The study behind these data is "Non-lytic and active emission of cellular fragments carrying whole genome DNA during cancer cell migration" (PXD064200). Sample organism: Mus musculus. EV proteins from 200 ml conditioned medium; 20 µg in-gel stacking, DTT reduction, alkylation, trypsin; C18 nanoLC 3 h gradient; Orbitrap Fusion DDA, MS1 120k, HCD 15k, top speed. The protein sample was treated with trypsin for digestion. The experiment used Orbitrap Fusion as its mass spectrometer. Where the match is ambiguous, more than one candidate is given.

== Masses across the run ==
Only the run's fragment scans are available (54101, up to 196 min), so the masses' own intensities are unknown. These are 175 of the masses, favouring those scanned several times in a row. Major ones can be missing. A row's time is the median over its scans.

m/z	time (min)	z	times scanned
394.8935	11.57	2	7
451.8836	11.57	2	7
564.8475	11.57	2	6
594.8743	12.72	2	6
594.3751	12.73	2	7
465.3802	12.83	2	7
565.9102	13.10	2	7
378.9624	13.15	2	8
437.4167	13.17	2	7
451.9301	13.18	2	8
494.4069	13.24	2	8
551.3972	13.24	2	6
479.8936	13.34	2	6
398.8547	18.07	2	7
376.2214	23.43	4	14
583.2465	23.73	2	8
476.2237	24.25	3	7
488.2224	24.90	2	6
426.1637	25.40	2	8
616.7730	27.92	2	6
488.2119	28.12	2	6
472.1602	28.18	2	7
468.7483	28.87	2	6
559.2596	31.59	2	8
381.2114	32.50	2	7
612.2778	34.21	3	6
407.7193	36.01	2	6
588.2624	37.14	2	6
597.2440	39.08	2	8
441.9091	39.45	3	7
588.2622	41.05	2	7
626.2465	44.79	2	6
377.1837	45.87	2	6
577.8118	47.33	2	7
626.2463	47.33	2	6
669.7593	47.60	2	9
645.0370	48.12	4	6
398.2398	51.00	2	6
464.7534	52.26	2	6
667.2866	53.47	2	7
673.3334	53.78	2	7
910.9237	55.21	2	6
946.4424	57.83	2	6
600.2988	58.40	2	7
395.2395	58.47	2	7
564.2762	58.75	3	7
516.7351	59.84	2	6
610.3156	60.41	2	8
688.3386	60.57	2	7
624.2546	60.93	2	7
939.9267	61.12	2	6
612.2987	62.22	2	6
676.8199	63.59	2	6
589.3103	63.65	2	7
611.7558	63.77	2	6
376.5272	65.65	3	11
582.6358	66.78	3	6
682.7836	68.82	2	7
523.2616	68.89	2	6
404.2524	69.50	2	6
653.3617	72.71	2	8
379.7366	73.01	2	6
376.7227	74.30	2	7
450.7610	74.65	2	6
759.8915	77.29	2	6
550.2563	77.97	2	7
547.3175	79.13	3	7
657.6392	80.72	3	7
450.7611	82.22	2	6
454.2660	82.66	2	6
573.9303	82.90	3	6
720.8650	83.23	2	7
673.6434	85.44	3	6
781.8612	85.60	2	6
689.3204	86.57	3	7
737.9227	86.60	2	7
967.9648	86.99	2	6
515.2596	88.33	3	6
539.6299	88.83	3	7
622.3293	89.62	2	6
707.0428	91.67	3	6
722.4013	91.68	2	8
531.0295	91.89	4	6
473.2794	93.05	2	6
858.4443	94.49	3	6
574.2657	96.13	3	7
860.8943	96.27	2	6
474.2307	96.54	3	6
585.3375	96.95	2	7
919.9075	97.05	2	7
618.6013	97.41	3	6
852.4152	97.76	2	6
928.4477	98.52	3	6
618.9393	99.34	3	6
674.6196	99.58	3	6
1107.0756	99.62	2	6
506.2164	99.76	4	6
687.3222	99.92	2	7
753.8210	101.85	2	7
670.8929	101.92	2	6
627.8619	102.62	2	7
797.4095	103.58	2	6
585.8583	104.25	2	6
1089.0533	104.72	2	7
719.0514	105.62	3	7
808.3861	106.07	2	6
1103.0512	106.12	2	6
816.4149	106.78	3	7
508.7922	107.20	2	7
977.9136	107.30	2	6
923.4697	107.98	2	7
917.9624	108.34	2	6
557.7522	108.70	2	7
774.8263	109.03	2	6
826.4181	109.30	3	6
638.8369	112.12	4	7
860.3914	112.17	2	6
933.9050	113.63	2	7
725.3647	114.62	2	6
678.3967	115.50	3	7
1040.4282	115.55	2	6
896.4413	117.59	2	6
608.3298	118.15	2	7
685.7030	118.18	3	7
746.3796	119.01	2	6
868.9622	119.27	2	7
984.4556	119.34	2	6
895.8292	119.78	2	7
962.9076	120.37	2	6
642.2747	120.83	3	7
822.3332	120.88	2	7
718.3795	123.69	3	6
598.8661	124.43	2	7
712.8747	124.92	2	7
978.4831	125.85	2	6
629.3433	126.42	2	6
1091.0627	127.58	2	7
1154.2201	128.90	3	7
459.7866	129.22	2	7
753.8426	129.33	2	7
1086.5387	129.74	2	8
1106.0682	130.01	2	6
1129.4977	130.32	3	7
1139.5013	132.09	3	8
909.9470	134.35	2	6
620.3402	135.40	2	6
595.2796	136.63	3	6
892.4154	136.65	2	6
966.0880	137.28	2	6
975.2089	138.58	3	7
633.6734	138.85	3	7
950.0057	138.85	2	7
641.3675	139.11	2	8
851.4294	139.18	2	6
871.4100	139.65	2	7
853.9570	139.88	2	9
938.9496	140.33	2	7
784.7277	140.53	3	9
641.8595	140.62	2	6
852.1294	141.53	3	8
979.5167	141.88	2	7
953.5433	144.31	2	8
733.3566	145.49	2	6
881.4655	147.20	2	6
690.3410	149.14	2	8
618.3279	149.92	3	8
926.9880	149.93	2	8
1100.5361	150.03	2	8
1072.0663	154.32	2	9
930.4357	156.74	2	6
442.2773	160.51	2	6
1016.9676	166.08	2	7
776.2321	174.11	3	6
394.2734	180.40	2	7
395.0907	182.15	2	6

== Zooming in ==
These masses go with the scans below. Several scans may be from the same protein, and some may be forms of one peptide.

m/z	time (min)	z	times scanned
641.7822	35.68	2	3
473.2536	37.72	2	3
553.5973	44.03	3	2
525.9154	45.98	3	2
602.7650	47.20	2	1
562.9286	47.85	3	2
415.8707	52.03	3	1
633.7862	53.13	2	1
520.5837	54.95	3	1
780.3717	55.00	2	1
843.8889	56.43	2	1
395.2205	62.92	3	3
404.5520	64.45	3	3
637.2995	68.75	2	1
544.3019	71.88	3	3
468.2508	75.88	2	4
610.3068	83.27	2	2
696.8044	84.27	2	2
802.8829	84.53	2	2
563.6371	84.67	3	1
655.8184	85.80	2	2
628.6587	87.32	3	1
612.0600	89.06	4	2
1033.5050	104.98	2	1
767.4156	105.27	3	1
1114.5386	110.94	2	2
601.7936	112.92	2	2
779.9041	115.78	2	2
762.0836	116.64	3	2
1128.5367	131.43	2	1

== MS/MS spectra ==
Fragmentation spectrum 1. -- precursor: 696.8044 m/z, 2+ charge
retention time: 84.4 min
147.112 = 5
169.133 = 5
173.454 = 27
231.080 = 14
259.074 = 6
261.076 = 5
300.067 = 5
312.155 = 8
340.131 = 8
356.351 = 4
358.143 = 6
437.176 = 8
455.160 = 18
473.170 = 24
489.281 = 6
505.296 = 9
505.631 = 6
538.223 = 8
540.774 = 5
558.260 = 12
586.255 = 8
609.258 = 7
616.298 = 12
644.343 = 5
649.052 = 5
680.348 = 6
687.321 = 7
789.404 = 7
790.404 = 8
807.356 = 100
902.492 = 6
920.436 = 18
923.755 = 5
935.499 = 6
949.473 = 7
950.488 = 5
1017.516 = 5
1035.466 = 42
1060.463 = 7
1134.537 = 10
Rank 1: C[Carboxymethyl]PVDLPTATC[Carboxymethyl]EK
Posterior probability: 0.99
Source protein: Integrin alpha-2 (Itga2, Q62469)
Peak annotations: 147.112 -> y1; 231.080 -> a2; 259.074 -> b2; 312.155 -> int. PVD; 340.131 -> b3-H2O; 358.143 -> b3; 437.176 -> y3; 455.160 -> b4-H2O; 473.170 -> b4; 538.223 -> y4; 558.260 -> a5; 586.255 -> b5; 609.258 -> y5; 616.298 -> y11 2+; 807.356 -> y7; 920.436 -> y8; 1035.466 -> y9; 1134.537 -> y10

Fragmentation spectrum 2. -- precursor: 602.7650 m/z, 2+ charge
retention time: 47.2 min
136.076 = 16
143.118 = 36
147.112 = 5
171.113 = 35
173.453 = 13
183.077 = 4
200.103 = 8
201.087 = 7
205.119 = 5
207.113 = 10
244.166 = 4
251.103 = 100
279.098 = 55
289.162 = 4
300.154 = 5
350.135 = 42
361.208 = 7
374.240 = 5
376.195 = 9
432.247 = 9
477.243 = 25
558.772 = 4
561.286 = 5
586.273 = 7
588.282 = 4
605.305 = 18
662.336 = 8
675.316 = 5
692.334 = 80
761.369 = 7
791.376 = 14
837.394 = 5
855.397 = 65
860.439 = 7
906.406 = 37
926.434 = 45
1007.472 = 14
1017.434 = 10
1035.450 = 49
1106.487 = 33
Rank 1: DYAYSQTSGGR
Posterior probability: 0.99
Source protein: Integrin alpha-2 (Itga2, Q62469)
Peak annotations: 136.076 -> imm Y; 251.103 -> a2; 279.098 -> b2; 289.162 -> y3; 350.135 -> b3; 376.195 -> y4; 477.243 -> y5; 605.305 -> y6; 692.334 -> y7; 837.394 -> y8-H2O; 855.397 -> y8; 926.434 -> y9

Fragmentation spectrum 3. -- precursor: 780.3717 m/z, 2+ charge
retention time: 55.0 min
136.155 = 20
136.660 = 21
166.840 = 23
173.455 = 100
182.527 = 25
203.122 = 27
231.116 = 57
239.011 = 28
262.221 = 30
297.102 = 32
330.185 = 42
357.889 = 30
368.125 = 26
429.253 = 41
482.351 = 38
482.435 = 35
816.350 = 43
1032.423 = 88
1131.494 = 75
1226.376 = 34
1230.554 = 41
Rank 1: VMVVVTDGESHDGSK
Posterior probability: 0.90
Source protein: Integrin alpha-2 (Itga2, Q62469)
Peak annotations: 203.122 -> a2; 231.116 -> b2; 330.185 -> b3; 429.253 -> b4; 816.350 -> y8; 1032.423 -> y10; 1131.494 -> y11; 1230.554 -> y12

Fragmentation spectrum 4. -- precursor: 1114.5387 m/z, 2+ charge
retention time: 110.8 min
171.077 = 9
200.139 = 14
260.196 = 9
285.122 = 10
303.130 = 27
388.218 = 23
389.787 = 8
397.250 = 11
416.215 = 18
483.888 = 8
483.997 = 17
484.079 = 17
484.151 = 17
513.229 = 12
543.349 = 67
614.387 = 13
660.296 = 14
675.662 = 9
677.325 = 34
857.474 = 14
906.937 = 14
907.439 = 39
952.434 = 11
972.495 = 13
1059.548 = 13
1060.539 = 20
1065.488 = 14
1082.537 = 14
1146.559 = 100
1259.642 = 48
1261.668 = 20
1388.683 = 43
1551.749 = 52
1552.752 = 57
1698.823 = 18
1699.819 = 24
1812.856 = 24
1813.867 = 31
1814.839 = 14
Rank 1: STNINFYEISSDENAPSVIK
Posterior probability: 0.99
Source protein: Integrin alpha-2 (Itga2, Q62469)
Peak annotations: 171.077 -> b2-H2O; 260.196 -> y2; 285.122 -> b3-H2O; 303.130 -> b3; 388.218 -> a4; 416.215 -> b4; 513.229 -> b5-NH3; 543.349 -> y5; 614.387 -> y6; 660.296 -> b6-NH3; 677.325 -> b6; 857.474 -> y8; 906.937 -> y16 2+; 972.495 -> y9; 1059.548 -> y10; 1065.488 -> b9-NH3; 1146.559 -> y11; 1259.642 -> y12; 1388.683 -> y13; 1551.749 -> y14; 1552.752 -> y14 isotope; 1698.823 -> y15; 1699.819 -> y15 isotope; 1812.856 -> y16; 1813.867 -> y16 isotope

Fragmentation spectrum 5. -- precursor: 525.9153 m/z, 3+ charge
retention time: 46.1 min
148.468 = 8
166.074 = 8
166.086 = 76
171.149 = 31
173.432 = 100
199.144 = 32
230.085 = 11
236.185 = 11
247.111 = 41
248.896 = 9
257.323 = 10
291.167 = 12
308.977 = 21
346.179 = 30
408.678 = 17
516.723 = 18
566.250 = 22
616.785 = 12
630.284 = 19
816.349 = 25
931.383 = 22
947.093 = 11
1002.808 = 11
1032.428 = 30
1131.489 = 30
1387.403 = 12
Relative to scan 3, this peptide measures about 16.00 Da heavier. The peaks in common include that scan's y8, y10 and y11. Shifted by that mass: that scan's b2 to 247.111, b3 to 346.179.
Rank 1: VM[Oxidation]VVVTDGESHDGSK
Posterior probability: 0.99
Source protein: Integrin alpha-2 (Itga2, Q62469)
Peak annotations: 171.149 -> int. VV-CO; 199.144 -> int. VV; 247.111 -> b2; 291.167 -> y3; 346.179 -> b3; 408.678 -> y8 2+; 566.250 -> y11 2+; 630.284 -> y6; 816.349 -> y8; 931.383 -> y9; 1032.428 -> y10; 1131.489 -> y11

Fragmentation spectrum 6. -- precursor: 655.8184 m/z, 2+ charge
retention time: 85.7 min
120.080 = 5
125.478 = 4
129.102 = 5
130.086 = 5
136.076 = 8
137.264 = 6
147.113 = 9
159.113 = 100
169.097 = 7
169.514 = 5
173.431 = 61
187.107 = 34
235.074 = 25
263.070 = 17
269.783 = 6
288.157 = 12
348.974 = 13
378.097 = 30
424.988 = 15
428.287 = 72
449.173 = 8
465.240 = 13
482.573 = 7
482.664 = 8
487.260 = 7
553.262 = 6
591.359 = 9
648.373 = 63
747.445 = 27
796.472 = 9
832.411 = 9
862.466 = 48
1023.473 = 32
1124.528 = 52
Rank 1: SVTC[Carboxymethyl]DVGYPALK
Posterior probability: 0.99
Source protein: Integrin alpha-2 (Itga2, Q62469)
Peak annotations: 129.102 -> y1-H2O; 130.086 -> y1-NH3; 136.076 -> imm Y; 147.113 -> y1; 159.113 -> a2; 169.097 -> b2-H2O; 187.107 -> b2; 235.074 -> int. TC[Carboxymethyl]-CO; 263.070 -> int. TC[Carboxymethyl]; 288.157 -> b3; 378.097 -> int. TC[Carboxymethyl]D; 428.287 -> y4; 449.173 -> b4; 591.359 -> y5; 648.373 -> y6; 747.445 -> y7; 862.466 -> y8; 1023.473 -> y9; 1124.528 -> y10

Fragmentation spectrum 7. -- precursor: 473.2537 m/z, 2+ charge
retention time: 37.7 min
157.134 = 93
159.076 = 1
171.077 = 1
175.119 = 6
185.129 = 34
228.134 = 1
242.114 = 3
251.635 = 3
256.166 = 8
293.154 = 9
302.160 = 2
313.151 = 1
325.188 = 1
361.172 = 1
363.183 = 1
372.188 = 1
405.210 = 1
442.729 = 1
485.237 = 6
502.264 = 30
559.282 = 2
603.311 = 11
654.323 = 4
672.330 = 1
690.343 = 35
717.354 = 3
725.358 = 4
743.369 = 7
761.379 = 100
Rank 1: AIASTPTER
Posterior probability: 0.99
Source protein: Integrin alpha-2 (Itga2, Q62469)
Peak annotations: 157.134 -> a2; 159.076 -> int. AS; 175.119 -> y1; 185.129 -> b2; 251.635 -> y4 2+; 256.166 -> b3; 293.154 -> y5-H2O 2+; 302.160 -> y5 2+; 325.188 -> b4-H2O; 372.188 -> y7-H2O 2+; 405.210 -> y3; 485.237 -> y4-NH3; 502.264 -> y4; 603.311 -> y5; 672.330 -> y6-H2O; 690.343 -> y6; 743.369 -> y7-H2O; 761.379 -> y7

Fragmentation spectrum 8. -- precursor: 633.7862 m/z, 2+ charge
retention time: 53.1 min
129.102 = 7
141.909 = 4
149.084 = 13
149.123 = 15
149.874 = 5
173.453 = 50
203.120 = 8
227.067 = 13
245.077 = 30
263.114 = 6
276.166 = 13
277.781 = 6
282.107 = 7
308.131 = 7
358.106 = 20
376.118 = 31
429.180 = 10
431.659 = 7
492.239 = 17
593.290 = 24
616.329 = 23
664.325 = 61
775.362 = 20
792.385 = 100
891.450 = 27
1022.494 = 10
Rank 1: EDMVQATSETR
Posterior probability: 0.99
Source protein: Integrin alpha-2 (Itga2, Q62469)
Peak annotations: 227.067 -> b2-H2O; 245.077 -> b2; 276.166 -> y2; 358.106 -> b3-H2O; 376.118 -> b3; 492.239 -> y4; 593.290 -> y5; 664.325 -> y6; 775.362 -> y7-NH3; 792.385 -> y7; 891.450 -> y8; 1022.494 -> y9

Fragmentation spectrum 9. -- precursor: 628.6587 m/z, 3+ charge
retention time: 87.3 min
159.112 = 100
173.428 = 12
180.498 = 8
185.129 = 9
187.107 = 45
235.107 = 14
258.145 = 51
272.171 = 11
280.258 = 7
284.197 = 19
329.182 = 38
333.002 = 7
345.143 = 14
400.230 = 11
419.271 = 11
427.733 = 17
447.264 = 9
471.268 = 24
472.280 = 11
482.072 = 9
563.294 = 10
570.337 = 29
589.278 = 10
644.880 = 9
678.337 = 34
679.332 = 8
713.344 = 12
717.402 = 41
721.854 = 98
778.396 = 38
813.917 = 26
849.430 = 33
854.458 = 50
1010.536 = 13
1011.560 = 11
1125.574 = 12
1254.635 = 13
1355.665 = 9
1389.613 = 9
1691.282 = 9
Rank 1: SVAAISTEDGVHFVAGAPR
Posterior probability: 0.99
Source protein: Integrin alpha-2 (Itga2, Q62469)
Peak annotations: 159.112 -> a2; 185.129 -> int. AI; 187.107 -> b2; 258.145 -> b3; 272.171 -> y2; 329.182 -> b4; 400.230 -> y4; 427.733 -> y8 2+; 471.268 -> y5; 563.294 -> y11 2+; 570.337 -> y6; 678.337 -> y13 2+; 713.344 -> y14-NH3 2+; 717.402 -> y7; 721.854 -> y14 2+; 778.396 -> y15 2+; 813.917 -> y16 2+; 849.430 -> y17 2+; 854.458 -> y8; 1125.574 -> y11; 1254.635 -> y12; 1355.665 -> y13

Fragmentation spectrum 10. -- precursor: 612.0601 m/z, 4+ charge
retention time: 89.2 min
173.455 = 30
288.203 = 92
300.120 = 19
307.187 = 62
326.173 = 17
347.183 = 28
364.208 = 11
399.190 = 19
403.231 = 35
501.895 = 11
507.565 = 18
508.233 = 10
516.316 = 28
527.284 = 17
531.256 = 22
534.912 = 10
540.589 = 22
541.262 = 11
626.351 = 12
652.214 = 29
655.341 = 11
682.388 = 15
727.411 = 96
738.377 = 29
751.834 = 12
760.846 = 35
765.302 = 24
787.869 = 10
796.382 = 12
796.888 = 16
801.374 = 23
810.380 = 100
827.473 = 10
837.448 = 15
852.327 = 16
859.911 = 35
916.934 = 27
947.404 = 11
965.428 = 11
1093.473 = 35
Rank 1: C[Carboxymethyl]SEHHISIQKPSDVVNPLDLR
Posterior probability: 0.99
Source protein: Integrin alpha-2 (Itga2, Q62469)
Peak annotations: 288.203 -> y2; 300.120 -> int. PSD; 307.187 -> y5 2+; 326.173 -> int. PLD; 364.208 -> y6 2+; 399.190 -> int. PSDV; 403.231 -> y3; 507.565 -> b13 3+; 516.316 -> y4; 540.589 -> b14 3+; 652.214 -> b5; 727.411 -> y6; 751.834 -> b13-H2O 2+; 760.846 -> b13 2+; 765.302 -> b6; 801.374 -> b14-H2O 2+; 810.380 -> b14 2+; 852.327 -> b7; 859.911 -> b15 2+; 916.934 -> b16 2+; 947.404 -> b8-H2O; 1093.473 -> b9

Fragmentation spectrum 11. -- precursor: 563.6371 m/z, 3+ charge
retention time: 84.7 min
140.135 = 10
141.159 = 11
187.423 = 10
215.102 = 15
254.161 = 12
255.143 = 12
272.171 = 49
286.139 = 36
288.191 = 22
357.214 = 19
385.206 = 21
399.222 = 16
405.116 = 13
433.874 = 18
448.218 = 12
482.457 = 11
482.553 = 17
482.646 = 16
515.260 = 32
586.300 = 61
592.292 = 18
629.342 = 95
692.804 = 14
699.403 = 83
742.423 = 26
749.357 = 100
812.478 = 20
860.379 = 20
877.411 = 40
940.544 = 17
Rank 1: K[Carboxymethyl]TQVALIQYANEPR
Posterior probability: 0.35
Source protein: Integrin alpha-2 (Itga2, Q62469), if the peptide is right
Peak annotations: 254.161 -> y2-H2O; 255.143 -> y2-NH3; 272.171 -> y2; 515.260 -> y4; 586.300 -> y5; 699.403 -> b6; 749.357 -> y6; 812.478 -> b7; 860.379 -> y7-NH3; 877.411 -> y7; 940.544 -> b8

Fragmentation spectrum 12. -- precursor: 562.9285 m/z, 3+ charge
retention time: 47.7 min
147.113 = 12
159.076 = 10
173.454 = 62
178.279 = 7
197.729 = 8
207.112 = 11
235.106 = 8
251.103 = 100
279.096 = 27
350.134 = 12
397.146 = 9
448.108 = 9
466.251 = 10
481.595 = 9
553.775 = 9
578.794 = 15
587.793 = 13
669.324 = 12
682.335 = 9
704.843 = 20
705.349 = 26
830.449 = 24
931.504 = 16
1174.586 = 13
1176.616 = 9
Rank 1: DYAYS[Formyl]QTSGGRPGATK
Posterior probability: 0.40
Source protein: Integrin alpha-2 (Itga2, Q62469), if the peptide is right
Peak annotations: 147.113 -> y1; 207.112 -> int. YA-CO; 235.106 -> int. YA; 251.103 -> a2; 279.096 -> b2; 350.134 -> b3; 466.251 -> y10 2+; 578.794 -> y12-H2O 2+; 587.793 -> y12 2+; 669.324 -> y13 2+; 704.843 -> y14 2+; 705.349 -> y14 2+ isotope; 830.449 -> y9; 931.504 -> y10; 1174.586 -> y12

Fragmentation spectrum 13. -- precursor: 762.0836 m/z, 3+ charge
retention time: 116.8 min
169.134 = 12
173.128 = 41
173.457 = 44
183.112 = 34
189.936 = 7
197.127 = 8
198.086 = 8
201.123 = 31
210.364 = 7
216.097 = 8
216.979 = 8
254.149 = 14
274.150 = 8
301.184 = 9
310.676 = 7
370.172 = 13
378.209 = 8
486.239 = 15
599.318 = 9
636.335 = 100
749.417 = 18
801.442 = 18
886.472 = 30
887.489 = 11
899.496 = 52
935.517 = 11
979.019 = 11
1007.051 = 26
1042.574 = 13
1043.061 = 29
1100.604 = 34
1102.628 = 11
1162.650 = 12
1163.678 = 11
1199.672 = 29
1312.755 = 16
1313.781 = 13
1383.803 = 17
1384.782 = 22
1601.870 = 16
Rank 1: VTAGSAPVSMALVTIHIPQYTK
Posterior probability: 0.99
Source protein: Integrin alpha-2 (Itga2, Q62469)
Peak annotations: 169.134 -> int. PV-CO; 173.128 -> a2; 183.112 -> b2-H2O; 197.127 -> int. PV; 198.086 -> int. AGS-H2O; 201.123 -> b2; 216.097 -> int. AGS; 254.149 -> b3-H2O; 486.239 -> int. PVSMA; 599.318 -> int. PVSMAL; 636.335 -> y5; 749.417 -> y6; 801.442 -> y14 2+; 886.472 -> y7; 899.496 -> y16 2+; 1007.051 -> y19 2+; 1042.574 -> y20 2+; 1100.604 -> y9; 1199.672 -> y10; 1312.755 -> y11; 1383.803 -> y12; 1601.870 -> y14

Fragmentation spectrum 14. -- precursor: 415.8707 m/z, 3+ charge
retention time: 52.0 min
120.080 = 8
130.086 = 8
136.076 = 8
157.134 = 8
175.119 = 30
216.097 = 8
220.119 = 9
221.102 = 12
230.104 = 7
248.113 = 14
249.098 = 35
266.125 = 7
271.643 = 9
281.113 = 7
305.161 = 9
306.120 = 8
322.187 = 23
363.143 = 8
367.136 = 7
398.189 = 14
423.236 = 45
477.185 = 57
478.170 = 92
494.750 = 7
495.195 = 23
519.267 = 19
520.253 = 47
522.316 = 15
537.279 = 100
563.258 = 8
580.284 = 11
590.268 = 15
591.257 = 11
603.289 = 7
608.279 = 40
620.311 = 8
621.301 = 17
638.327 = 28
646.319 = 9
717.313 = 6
Rank 1: QHGGDLTNTFR
Posterior probability: 0.99
Source protein: Integrin alpha-2 (Itga2, Q62469)
Peak annotations: 120.080 -> imm F; 175.119 -> y1; 216.097 -> int. TN; 248.113 -> b2-H2O; 249.098 -> b2-NH3; 266.125 -> b2; 305.161 -> y2-NH3; 306.120 -> b3-NH3; 322.187 -> y2; 363.143 -> b4-NH3; 367.136 -> int. HGGD; 423.236 -> y3; 477.185 -> b5-H2O; 478.170 -> b5-NH3; 495.195 -> b5; 519.267 -> y4-H2O; 520.253 -> y4-NH3; 537.279 -> y4; 580.284 -> a6; 590.268 -> b6-H2O; 591.257 -> b6-NH3; 608.279 -> b6; 620.311 -> y5-H2O; 621.301 -> y5-NH3; 638.327 -> y5

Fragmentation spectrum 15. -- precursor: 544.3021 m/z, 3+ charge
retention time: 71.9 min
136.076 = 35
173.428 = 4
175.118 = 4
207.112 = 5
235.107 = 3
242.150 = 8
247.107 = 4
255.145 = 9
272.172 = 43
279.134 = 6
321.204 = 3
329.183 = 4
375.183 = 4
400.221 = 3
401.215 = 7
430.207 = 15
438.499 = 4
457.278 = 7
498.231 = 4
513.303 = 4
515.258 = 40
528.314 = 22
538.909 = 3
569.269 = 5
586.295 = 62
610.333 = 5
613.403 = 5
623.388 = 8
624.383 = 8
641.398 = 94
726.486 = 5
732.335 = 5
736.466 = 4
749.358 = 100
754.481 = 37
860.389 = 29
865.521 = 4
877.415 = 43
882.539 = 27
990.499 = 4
Rank 1: KTQVALIQYANEPR
Posterior probability: 0.99
Source protein: Integrin alpha-2 (Itga2, Q62469)
Peak annotations: 136.076 -> imm Y; 175.118 -> y1; 207.112 -> int. YA-CO; 235.107 -> int. YA; 242.150 -> int. IQ; 255.145 -> y2-NH3; 272.172 -> y2; 321.204 -> b6 2+; 329.183 -> int. TQV; 375.183 -> y6 2+; 400.221 -> int. TQVA; 401.215 -> y3; 430.207 -> y7-H2O 2+; 457.278 -> b4; 498.231 -> y4-NH3; 515.258 -> y4; 528.314 -> b5; 569.269 -> y5-NH3; 586.295 -> y5; 613.403 -> a6; 623.388 -> b6-H2O; 641.398 -> b6; 726.486 -> a7; 732.335 -> y6-NH3; 736.466 -> b7-H2O; 749.358 -> y6; 754.481 -> b7; 860.389 -> y7-NH3; 865.521 -> b8-NH3; 877.415 -> y7; 882.539 -> b8; 990.499 -> y8

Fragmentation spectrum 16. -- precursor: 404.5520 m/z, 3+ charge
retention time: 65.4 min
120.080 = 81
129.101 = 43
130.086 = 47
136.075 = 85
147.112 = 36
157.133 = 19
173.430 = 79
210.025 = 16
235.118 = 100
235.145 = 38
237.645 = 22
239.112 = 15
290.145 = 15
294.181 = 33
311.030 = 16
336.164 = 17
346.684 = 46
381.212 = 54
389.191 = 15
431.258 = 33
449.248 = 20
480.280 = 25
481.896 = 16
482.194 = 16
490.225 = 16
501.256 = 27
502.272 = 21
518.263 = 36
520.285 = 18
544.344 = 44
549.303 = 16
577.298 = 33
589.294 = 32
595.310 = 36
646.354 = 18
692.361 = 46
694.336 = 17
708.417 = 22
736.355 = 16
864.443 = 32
Rank 1: LPHTAPS[Formyl]VSFK
Posterior probability: 0.90
Source protein: Integrin alpha-2 (Itga2, Q62469)
Peak annotations: 120.080 -> imm F; 129.101 -> y1-H2O; 130.086 -> y1-NH3; 147.112 -> y1; 235.118 -> int. PH; 239.112 -> int. HT; 294.181 -> y2; 336.164 -> int. PHT; 346.684 -> y6 2+; 381.212 -> y3; 449.248 -> b4; 480.280 -> y4; 501.256 -> y9 2+; 502.272 -> b5-H2O; 520.285 -> b5; 577.298 -> y5-H2O; 595.310 -> y5; 692.361 -> y6; 864.443 -> y8

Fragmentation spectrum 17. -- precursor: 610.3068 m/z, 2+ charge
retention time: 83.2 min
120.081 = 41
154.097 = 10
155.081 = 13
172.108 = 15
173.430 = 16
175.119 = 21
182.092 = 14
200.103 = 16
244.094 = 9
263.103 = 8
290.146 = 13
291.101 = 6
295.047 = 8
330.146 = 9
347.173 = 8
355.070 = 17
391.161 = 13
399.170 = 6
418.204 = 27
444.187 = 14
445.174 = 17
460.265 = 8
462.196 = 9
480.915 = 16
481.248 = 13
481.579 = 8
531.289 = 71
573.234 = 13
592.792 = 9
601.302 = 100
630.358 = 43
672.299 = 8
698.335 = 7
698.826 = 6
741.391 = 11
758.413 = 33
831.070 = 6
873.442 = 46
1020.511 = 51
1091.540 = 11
Rank 1: QAFDQVLQDR
Posterior probability: 0.99
Source protein: Integrin alpha-2 (Itga2, Q62469)
Peak annotations: 120.081 -> imm F; 172.108 -> a2; 175.119 -> y1; 182.092 -> b2-H2O; 200.103 -> b2; 244.094 -> int. DQ; 263.103 -> int. FD; 290.146 -> y2; 330.146 -> b3-NH3; 347.173 -> b3; 391.161 -> int. FDQ; 418.204 -> y3; 444.187 -> b4-H2O; 445.174 -> b4-NH3; 462.196 -> b4; 531.289 -> y4; 573.234 -> b5-NH3; 601.302 -> prec-H2O 2+; 630.358 -> y5; 672.299 -> b6-NH3; 741.391 -> y6-NH3; 758.413 -> y6; 873.442 -> y7; 1020.511 -> y8; 1091.540 -> y9

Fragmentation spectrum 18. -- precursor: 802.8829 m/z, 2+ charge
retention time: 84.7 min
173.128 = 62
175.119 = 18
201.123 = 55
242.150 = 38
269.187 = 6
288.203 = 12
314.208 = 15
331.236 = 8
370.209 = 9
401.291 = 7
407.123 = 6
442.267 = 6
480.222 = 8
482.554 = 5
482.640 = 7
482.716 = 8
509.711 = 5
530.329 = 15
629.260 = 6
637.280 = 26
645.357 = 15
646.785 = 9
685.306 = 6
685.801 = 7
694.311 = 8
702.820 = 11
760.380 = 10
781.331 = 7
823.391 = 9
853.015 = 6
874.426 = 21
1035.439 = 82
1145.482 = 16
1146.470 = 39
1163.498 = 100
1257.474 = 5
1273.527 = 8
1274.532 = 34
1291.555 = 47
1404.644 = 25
Rank 1: TVIQQC[Carboxymethyl]NDDEILR
Posterior probability: 0.99
Source protein: Integrin alpha-2 (Itga2, Q62469)
Peak annotations: 173.128 -> a2; 175.119 -> y1; 201.123 -> b2; 242.150 -> int. IQ; 288.203 -> y2; 314.208 -> b3; 370.209 -> int. IQQ; 401.291 -> y3; 442.267 -> b4; 509.711 -> y8-NH3 2+; 530.329 -> y4; 637.280 -> y10-H2O 2+; 645.357 -> y5; 694.311 -> y11-NH3 2+; 702.820 -> y11 2+; 760.380 -> y6; 874.426 -> y7; 1035.439 -> y8; 1145.482 -> y9-H2O; 1146.470 -> y9-NH3; 1163.498 -> y9; 1274.532 -> y10-NH3; 1291.555 -> y10; 1404.644 -> y11

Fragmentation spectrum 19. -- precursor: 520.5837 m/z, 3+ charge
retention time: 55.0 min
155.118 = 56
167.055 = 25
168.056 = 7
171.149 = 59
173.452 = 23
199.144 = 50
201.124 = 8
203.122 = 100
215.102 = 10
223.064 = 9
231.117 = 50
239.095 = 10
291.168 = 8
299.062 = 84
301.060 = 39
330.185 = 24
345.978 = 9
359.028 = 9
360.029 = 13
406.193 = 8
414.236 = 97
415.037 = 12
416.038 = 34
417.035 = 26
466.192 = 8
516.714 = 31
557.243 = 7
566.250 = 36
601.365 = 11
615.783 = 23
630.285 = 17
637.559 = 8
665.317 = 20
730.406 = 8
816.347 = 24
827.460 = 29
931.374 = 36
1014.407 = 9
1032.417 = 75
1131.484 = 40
Same neutral mass as scan 3, at another charge and at about the same time. The peaks in common include scan 3's b2, b3, y8, y10 and y11.
Rank 1: VMVVVTDGESHDGSK
Posterior probability: 0.99
Source protein: Integrin alpha-2 (Itga2, Q62469)
Peak annotations: 171.149 -> int. VV-CO; 199.144 -> int. VV; 201.124 -> int. VT; 203.122 -> a2; 231.117 -> b2; 291.168 -> y3; 330.185 -> b3; 406.193 -> y4; 466.192 -> y9 2+; 516.714 -> y10 2+; 557.243 -> y11-H2O 2+; 566.250 -> y11 2+; 615.783 -> y12 2+; 630.285 -> y6; 665.317 -> y13 2+; 816.347 -> y8; 931.374 -> y9; 1014.407 -> y10-H2O; 1032.417 -> y10; 1131.484 -> y11

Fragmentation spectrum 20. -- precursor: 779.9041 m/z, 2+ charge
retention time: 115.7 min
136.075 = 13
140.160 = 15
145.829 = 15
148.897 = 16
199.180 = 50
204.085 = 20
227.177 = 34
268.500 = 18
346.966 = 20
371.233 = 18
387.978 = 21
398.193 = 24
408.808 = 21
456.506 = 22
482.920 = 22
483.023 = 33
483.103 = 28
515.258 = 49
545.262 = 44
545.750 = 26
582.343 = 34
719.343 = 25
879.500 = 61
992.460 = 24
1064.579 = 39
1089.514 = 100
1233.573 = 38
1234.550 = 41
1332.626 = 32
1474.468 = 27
Rank 1: LLVGSPWSGFPENR
Posterior probability: 0.90
Source protein: Integrin alpha-2 (Itga2, Q62469)
Peak annotations: 199.180 -> a2; 227.177 -> b2; 515.258 -> y4; 545.262 -> y9 2+; 719.343 -> y6; 992.460 -> y8; 1089.514 -> y9; 1233.573 -> y11; 1332.626 -> y12

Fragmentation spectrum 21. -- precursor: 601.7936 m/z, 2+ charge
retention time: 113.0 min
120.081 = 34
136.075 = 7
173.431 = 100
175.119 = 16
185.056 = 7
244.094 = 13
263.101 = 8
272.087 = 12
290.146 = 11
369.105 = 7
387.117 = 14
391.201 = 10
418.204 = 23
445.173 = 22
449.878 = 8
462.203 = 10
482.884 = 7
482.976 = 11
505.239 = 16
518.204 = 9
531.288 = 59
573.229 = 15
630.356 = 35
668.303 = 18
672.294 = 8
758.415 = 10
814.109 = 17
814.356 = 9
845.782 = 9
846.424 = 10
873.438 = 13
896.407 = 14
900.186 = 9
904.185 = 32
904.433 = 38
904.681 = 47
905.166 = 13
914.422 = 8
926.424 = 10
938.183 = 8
Against scan 17, the neutral mass is about 17.03 Da lighter. Shared peaks include that scan's y1, y2, y3, y4, y5, y6 and y7. Moved by the same mass: that scan's b4 to 445.173.
Rank 1: [Gln->pyro-Glu]-QAFDQVLQDR
Posterior probability: 0.99
Source protein: Integrin alpha-2 (Itga2, Q62469)
Peak annotations: 120.081 -> imm F; 175.119 -> y1; 290.146 -> y2; 418.204 -> y3; 445.173 -> b4; 531.288 -> y4; 573.229 -> b5; 630.356 -> y5; 672.294 -> b6; 758.415 -> y6; 873.438 -> y7; 896.407 -> b8-NH3

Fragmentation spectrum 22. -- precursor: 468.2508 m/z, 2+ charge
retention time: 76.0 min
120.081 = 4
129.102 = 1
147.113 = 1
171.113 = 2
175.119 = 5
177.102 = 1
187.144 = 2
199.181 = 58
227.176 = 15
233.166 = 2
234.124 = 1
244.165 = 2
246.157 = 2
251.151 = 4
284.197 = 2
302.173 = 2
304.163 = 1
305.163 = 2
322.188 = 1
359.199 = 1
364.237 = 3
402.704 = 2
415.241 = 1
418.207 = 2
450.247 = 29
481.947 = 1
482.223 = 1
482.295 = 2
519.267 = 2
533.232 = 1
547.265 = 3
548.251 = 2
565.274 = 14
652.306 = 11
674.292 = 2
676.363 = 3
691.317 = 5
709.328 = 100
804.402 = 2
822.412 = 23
Rank 1: ILGSN[Deamidated]GAFR
Posterior probability: 0.99
Source protein: Integrin alpha-2 (Itga2, Q62469)
Peak annotations: 120.081 -> imm F; 171.113 -> int. LG; 175.119 -> y1; 199.181 -> a2; 227.176 -> b2; 284.197 -> b3; 305.163 -> y2-NH3; 322.188 -> y2; 402.704 -> y8-H2O 2+; 450.247 -> y4; 548.251 -> y5-NH3; 565.274 -> y5; 652.306 -> y6; 691.317 -> y7-H2O; 709.328 -> y7; 804.402 -> y8-H2O; 822.412 -> y8

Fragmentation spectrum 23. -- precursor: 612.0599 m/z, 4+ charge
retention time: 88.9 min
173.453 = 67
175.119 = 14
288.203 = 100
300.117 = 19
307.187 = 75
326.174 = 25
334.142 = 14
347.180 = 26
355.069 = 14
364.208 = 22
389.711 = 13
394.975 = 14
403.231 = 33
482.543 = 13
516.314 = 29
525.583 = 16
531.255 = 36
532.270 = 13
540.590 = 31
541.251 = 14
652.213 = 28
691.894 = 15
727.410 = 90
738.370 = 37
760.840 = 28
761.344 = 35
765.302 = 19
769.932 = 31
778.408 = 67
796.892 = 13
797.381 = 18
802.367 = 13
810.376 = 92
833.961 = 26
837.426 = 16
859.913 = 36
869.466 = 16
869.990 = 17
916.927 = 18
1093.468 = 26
The same precursor as scan 10 and at about the same time. The peaks in common include scan 10's b15 2+, b16 2+, y2, y3, y4, y5 2+, y6 and y6 2+.
Rank 1: C[Carboxymethyl]SEHHISIQKPSDVVNPLDLR
Posterior probability: 0.99
Source protein: Integrin alpha-2 (Itga2, Q62469)
Peak annotations: 175.119 -> y1; 288.203 -> y2; 300.117 -> int. PSD; 307.187 -> y5 2+; 364.208 -> y6 2+; 403.231 -> y3; 516.314 -> y4; 540.590 -> b14 3+; 652.213 -> b5; 727.410 -> y6; 760.840 -> b13 2+; 761.344 -> b13 2+ isotope; 765.302 -> b6; 810.376 -> b14 2+; 859.913 -> b15 2+; 916.927 -> b16 2+; 1093.468 -> b9

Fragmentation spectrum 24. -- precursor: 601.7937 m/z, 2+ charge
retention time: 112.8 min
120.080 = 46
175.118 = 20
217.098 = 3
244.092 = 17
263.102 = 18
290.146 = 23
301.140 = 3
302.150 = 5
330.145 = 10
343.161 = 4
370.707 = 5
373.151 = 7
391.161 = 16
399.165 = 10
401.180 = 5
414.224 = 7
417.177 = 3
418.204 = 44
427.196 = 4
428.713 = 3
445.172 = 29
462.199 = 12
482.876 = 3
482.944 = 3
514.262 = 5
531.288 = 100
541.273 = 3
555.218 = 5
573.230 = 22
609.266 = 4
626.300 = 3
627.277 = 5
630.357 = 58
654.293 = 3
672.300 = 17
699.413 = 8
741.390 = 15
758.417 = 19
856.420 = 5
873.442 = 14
The same precursor as scan 21 and at about the same time. The peaks in common include that scan's b6, y1, y2, y3, y4, y5, y6 and y7.
Rank 1: [Gln->pyro-Glu]-QAFDQVLQDR
Posterior probability: 0.99
Source protein: Integrin alpha-2 (Itga2, Q62469)
Peak annotations: 120.080 -> imm F; 175.118 -> y1; 244.092 -> int. DQ; 263.102 -> int. FD; 290.146 -> y2; 302.150 -> a3; 330.145 -> b3; 343.161 -> int. DQV; 370.707 -> y6-H2O 2+; 391.161 -> int. FDQ; 401.180 -> y3-NH3; 417.177 -> a4; 418.204 -> y3; 428.713 -> y7-NH3 2+; 445.172 -> b4; 462.199 -> int. AFDQ; 514.262 -> y4-NH3; 531.288 -> y4; 555.218 -> b5-H2O; 573.230 -> b5; 630.357 -> y5; 654.293 -> b6-H2O; 672.300 -> b6; 741.390 -> y6-NH3; 758.417 -> y6; 856.420 -> y7-NH3; 873.442 -> y7

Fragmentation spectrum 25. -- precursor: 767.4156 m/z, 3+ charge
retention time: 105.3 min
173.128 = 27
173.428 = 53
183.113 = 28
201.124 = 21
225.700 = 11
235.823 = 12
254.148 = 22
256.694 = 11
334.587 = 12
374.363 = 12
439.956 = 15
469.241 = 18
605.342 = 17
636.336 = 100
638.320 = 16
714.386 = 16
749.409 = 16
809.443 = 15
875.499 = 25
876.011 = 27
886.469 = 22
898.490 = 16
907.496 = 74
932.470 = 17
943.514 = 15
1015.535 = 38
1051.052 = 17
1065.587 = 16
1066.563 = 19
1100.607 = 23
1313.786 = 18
Compared with scan 13, this peptide measures about 16.00 Da heavier. Recurring here: that scan's b2, y5, y6, y7 and y9. Shifted by that mass, divided by the ion's charge: scan 13's y14 2+ to 809.443, y16 2+ to 907.496.
Rank 1: VTAGSAPVSM[Oxidation]ALVTIHIPQYTK
Posterior probability: 0.90
Source protein: Integrin alpha-2 (Itga2, Q62469)
Peak annotations: 173.128 -> a2; 183.113 -> b2-H2O; 201.124 -> b2; 254.148 -> b3-H2O; 469.241 -> b6-H2O; 636.336 -> y5; 749.409 -> y6; 809.443 -> y14 2+; 875.499 -> y16-CH4SO 2+; 886.469 -> y7; 898.490 -> y16-H2O 2+; 907.496 -> y16 2+; 1100.607 -> y9

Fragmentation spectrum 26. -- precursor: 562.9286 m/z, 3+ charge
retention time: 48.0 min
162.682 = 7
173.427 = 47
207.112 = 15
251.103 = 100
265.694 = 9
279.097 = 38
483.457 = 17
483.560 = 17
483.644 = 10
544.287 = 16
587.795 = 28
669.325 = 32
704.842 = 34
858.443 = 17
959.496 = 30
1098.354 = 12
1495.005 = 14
Rank 1: DYAYSQTS[Formyl]GGRPGATK
Posterior probability: 0.25
Could also be: DYAYSQTSGGRPGAT[Formyl]K (0.10)
The fragments leave the site open.
Source protein: Integrin alpha-2 (Itga2, Q62469), if the peptide is right
Peak annotations (best match): 251.103 -> a2; 279.097 -> b2; 544.287 -> y11 2+; 587.795 -> y12 2+; 669.325 -> y13 2+; 704.842 -> y14 2+; 858.443 -> y9; 959.496 -> y10

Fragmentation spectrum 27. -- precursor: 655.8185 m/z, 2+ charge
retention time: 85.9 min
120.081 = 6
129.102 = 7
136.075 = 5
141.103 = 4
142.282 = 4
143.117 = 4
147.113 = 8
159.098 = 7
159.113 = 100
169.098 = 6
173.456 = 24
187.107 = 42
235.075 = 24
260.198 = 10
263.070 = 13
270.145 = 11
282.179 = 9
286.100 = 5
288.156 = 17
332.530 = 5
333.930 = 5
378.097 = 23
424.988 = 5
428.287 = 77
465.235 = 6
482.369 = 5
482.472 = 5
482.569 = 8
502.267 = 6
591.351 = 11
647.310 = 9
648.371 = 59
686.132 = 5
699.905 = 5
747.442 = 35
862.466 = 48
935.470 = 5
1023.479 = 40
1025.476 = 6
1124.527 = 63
Same precursor as scan 6 and at about the same time. Shared peaks include scan 6's y1, y4, y5, y6, y7, y8, y9 and y10.
Rank 1: SVTC[Carboxymethyl]DVGYPALK
Posterior probability: 0.99
Source protein: Integrin alpha-2 (Itga2, Q62469)
Peak annotations: 129.102 -> y1-H2O; 136.075 -> imm Y; 147.113 -> y1; 159.113 -> a2; 169.098 -> b2-H2O; 187.107 -> b2; 235.075 -> int. TC[Carboxymethyl]-CO; 260.198 -> y2; 263.070 -> int. TC[Carboxymethyl]; 270.145 -> b3-H2O; 282.179 -> int. PAL; 288.156 -> b3; 378.097 -> int. TC[Carboxymethyl]D; 428.287 -> y4; 591.351 -> y5; 647.310 -> prec-NH3 2+; 648.371 -> y6; 747.442 -> y7; 862.466 -> y8; 1023.479 -> y9; 1124.527 -> y10

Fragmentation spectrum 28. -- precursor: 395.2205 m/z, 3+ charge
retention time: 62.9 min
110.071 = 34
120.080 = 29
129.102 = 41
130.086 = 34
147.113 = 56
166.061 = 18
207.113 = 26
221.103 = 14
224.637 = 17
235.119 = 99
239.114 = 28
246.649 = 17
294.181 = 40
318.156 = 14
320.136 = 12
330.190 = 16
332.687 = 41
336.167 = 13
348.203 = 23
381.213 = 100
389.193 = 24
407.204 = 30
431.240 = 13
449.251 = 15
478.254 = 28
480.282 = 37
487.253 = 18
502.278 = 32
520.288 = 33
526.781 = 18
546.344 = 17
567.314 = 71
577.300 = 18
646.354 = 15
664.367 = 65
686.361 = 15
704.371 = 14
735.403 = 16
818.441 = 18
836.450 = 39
Compared with scan 16, this peptide measures about 27.99 Da lighter. Recurring here: that scan's b4, b5, y1, y2, y3 and y4. Shifted by that mass, divided by the ion's charge: that scan's y5 to 567.314, y6 to 664.367, y6 2+ to 332.687, y8 to 836.450, y9 2+ to 487.253.
Rank 1: LPHTAPSVSFK
Posterior probability: 0.99
Source protein: Integrin alpha-2 (Itga2, Q62469)
Peak annotations: 110.071 -> imm H; 120.080 -> imm F; 129.102 -> y1-H2O; 130.086 -> y1-NH3; 147.113 -> y1; 221.103 -> int. HT-H2O; 235.119 -> int. PH; 239.114 -> int. HT; 294.181 -> y2; 318.156 -> int. PHT-H2O; 330.190 -> b3-H2O; 332.687 -> y6 2+; 336.167 -> int. PHT; 348.203 -> b3; 381.213 -> y3; 407.204 -> int. PHTA; 431.240 -> b4-H2O; 449.251 -> b4; 478.254 -> y9-H2O 2+; 480.282 -> y4; 487.253 -> y9 2+; 502.278 -> b5-H2O; 520.288 -> b5; 526.781 -> y10-H2O 2+; 567.314 -> y5; 646.354 -> y6-H2O; 664.367 -> y6; 686.361 -> b7-H2O; 704.371 -> b7; 735.403 -> y7; 818.441 -> y8-H2O; 836.450 -> y8

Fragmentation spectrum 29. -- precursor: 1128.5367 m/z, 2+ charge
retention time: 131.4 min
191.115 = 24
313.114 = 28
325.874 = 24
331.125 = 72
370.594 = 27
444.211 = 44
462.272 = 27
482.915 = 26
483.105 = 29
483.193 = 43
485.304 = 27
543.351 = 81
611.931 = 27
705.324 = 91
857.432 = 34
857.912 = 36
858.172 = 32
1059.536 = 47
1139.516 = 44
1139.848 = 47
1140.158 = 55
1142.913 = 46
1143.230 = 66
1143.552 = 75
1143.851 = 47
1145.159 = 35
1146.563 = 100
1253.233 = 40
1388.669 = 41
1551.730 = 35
Rank 1: [Formyl]-STNINFYEISSDENAPSVIK
Posterior probability: 0.35
Source protein: Integrin alpha-2 (Itga2, Q62469), if the peptide is right
Peak annotations: 313.114 -> b3-H2O; 331.125 -> b3; 444.211 -> b4; 543.351 -> y5; 705.324 -> b6; 1059.536 -> y10; 1146.563 -> y11; 1388.669 -> y13; 1551.730 -> y14

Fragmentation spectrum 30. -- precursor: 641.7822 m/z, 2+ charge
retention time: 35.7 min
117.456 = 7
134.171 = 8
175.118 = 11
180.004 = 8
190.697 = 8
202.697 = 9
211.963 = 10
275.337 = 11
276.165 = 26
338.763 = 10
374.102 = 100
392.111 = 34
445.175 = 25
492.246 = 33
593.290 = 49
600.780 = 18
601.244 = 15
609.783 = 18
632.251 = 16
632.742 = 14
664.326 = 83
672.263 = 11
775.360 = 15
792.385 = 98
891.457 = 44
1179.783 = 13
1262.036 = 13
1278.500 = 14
Against scan 8, this peptide measures about 15.99 Da heavier. Recurring here: scan 8's y2, y4, y5, y6, y7 and y8. Moved by the same mass: that scan's b3 to 392.111.
Rank 1: EDM[Oxidation]VQATSETR
Posterior probability: 0.99
Source protein: Integrin alpha-2 (Itga2, Q62469)
Peak annotations: 175.118 -> y1; 276.165 -> y2; 374.102 -> b3-H2O; 392.111 -> b3; 492.246 -> y4; 593.290 -> y5; 609.783 -> prec-CH4SO 2+; 664.326 -> y6; 672.263 -> b6-H2O; 775.360 -> y7-NH3; 792.385 -> y7; 891.457 -> y8

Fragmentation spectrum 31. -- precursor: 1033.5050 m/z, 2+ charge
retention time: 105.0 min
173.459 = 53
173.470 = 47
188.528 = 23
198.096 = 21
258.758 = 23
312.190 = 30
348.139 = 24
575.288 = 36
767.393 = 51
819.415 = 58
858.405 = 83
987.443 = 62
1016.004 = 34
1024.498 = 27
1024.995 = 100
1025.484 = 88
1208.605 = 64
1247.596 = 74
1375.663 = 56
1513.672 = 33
Rank 1: no peptide assigned

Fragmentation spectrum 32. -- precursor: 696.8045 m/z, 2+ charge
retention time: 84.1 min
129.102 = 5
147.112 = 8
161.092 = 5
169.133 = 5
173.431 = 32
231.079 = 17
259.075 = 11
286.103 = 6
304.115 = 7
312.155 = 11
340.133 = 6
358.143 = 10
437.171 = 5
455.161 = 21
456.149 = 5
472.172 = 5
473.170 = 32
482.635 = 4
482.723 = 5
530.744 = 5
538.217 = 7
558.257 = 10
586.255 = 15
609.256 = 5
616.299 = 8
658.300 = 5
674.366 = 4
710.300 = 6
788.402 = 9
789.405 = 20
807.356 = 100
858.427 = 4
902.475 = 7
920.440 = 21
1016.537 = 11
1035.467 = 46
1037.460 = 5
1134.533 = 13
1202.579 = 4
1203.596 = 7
The same precursor as scan 1 and at about the same time. Shared peaks include scan 1's y3, y4, y5, y7, y8, y9, y10 and y11 2+.
Rank 1: C[Carboxymethyl]PVDLPTATC[Carboxymethyl]EK
Posterior probability: 0.99
Source protein: Integrin alpha-2 (Itga2, Q62469)
Peak annotations: 129.102 -> y1-H2O; 147.112 -> y1; 231.079 -> a2; 259.075 -> b2; 312.155 -> int. PVD; 340.133 -> b3-H2O; 358.143 -> b3; 437.171 -> y3; 455.161 -> b4-H2O; 473.170 -> b4; 538.217 -> y4; 558.257 -> a5; 586.255 -> b5; 609.256 -> y5; 616.299 -> y11 2+; 710.300 -> y6; 807.356 -> y7; 920.440 -> y8; 1035.467 -> y9; 1134.533 -> y10

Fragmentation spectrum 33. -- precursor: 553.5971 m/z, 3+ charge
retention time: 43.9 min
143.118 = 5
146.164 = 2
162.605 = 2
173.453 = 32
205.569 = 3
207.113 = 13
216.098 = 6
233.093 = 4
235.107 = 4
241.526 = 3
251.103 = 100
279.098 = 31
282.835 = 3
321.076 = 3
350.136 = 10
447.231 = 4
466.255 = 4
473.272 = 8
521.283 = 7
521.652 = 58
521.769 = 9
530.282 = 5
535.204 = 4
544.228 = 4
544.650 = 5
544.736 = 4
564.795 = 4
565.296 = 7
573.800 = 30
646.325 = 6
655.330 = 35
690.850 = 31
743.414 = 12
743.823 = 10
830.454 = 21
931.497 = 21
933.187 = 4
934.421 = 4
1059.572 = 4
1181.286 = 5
Relative to scan 2, the neutral mass is about 454.25 Da heavier. Shared peaks include scan 2's b2 and b3. Shifted by that mass: that scan's y3 to 743.414 (y8 here), y4 to 830.454 (y9 here), y5 to 931.497 (y10 here), y6 to 1059.572 (y11 here).
Rank 1: DYAYSQTSGGRPGATK
Posterior probability: 0.99
Source protein: Integrin alpha-2 (Itga2, Q62469)
Peak annotations: 207.113 -> int. YA-CO; 216.098 -> int. SQ; 235.107 -> int. YA; 251.103 -> a2; 279.098 -> b2; 350.136 -> b3; 466.255 -> y10 2+; 473.272 -> y5; 521.283 -> y11-H2O 2+; 521.769 -> y11-NH3 2+; 530.282 -> y11 2+; 564.795 -> y12-H2O 2+; 573.800 -> y12 2+; 646.325 -> y13-H2O 2+; 655.330 -> y13 2+; 690.850 -> y14 2+; 743.414 -> y8; 830.454 -> y9; 931.497 -> y10; 1059.572 -> y11

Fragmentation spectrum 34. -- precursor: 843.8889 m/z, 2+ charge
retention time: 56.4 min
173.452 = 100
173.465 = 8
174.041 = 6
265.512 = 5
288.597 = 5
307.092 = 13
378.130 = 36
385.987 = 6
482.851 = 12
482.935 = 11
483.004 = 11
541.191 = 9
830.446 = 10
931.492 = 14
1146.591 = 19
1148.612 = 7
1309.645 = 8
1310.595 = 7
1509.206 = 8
Rank 1: [Formyl]-DYAYSQTSGGRPGATK
Posterior probability: 0.40
Source protein: Integrin alpha-2 (Itga2, Q62469), if the peptide is right
Peak annotations: 307.092 -> b2; 378.130 -> b3; 541.191 -> b4; 830.446 -> y9; 931.492 -> y10; 1146.591 -> y12; 1309.645 -> y13

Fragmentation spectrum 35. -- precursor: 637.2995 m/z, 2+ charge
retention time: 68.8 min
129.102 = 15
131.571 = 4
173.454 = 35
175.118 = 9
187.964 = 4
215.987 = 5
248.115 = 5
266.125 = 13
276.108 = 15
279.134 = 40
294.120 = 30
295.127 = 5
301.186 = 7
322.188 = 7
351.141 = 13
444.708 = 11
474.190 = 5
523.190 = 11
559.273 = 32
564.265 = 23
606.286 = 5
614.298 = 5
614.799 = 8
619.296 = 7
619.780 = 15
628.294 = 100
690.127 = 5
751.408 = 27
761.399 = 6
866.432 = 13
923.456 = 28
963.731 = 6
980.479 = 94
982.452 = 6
Relative to scan 14, the neutral mass is about 27.99 Da heavier. The peaks in common include that scan's y1 and y2. Moved by the same mass: scan 14's b2 to 294.120, b5 to 523.190.
Rank 1: [Formyl]-QHGGDLTNTFR
Posterior probability: 0.90
Source protein: Integrin alpha-2 (Itga2, Q62469)
Peak annotations: 175.118 -> y1; 266.125 -> a2; 276.108 -> b2-H2O; 294.120 -> b2; 322.188 -> y2; 351.141 -> b3; 523.190 -> b5; 559.273 -> y10 2+; 628.294 -> prec-H2O 2+; 751.408 -> y6; 866.432 -> y7; 923.456 -> y8; 980.479 -> y9

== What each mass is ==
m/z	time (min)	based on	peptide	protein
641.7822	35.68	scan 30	EDM[Oxidation]VQATSETR	Itga2
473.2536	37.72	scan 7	AIASTPTER	Itga2
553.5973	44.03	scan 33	DYAYSQTSGGRPGATK	Itga2
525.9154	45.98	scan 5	VM[Oxidation]VVVTDGESHDGSK	Itga2
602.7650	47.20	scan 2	DYAYSQTSGGR	Itga2
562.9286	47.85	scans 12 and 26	DYAYS[Formyl]QTSGGRPGATK (only a guess)	Itga2, if the peptide is right
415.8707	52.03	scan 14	QHGGDLTNTFR	Itga2
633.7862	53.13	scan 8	EDMVQATSETR	Itga2
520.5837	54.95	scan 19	VMVVVTDGESHDGSK	Itga2
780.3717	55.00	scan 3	VMVVVTDGESHDGSK	Itga2
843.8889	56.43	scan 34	[Formyl]-DYAYSQTSGGRPGATK (only a guess)	Itga2, if the peptide is right
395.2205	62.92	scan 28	LPHTAPSVSFK	Itga2
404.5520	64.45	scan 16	LPHTAPS[Formyl]VSFK	Itga2
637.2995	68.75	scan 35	[Formyl]-QHGGDLTNTFR	Itga2
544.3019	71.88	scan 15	KTQVALIQYANEPR	Itga2
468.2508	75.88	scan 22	ILGSN[Deamidated]GAFR	Itga2
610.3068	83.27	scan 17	QAFDQVLQDR	Itga2
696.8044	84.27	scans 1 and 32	C[Carboxymethyl]PVDLPTATC[Carboxymethyl]EK	Itga2
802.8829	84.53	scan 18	TVIQQC[Carboxymethyl]NDDEILR	Itga2
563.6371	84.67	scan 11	K[Carboxymethyl]TQVALIQYANEPR (only a guess)	Itga2, if the peptide is right
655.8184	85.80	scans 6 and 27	SVTC[Carboxymethyl]DVGYPALK	Itga2
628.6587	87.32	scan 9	SVAAISTEDGVHFVAGAPR	Itga2
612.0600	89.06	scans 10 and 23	C[Carboxymethyl]SEHHISIQKPSDVVNPLDLR	Itga2
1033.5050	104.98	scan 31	unlabelled	-
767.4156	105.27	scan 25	VTAGSAPVSM[Oxidation]ALVTIHIPQYTK	Itga2
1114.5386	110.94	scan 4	STNINFYEISSDENAPSVIK	Itga2
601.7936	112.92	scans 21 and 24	[Gln->pyro-Glu]-QAFDQVLQDR	Itga2
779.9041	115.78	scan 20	LLVGSPWSGFPENR	Itga2
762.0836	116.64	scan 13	VTAGSAPVSMALVTIHIPQYTK	Itga2
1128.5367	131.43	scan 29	[Formyl]-STNINFYEISSDENAPSVIK (only a guess)	Itga2, if the peptide is right

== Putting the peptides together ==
- Scans 1, 2, 3, 4, 5, 6, 7, 8, 9, 10, 13, 14, 15, 16, 17, 18, 19, 20, 21, 22, 23, 24, 25, 27, 28, 30, 32, 33 and 35: 18 peptides of Integrin alpha-2 (Itga2, Q62469). These scans cover residues 60-73, 80-91, 205-218, 230-251, 258-288, 291-303, 328-336, 419-428, 437-455, 601-609, 734-754, 870-881, 940-959, 974-995 and 1025-1035 of its 1178 residues. Scans 11, 12, 26, 29 and 34 may belong here too.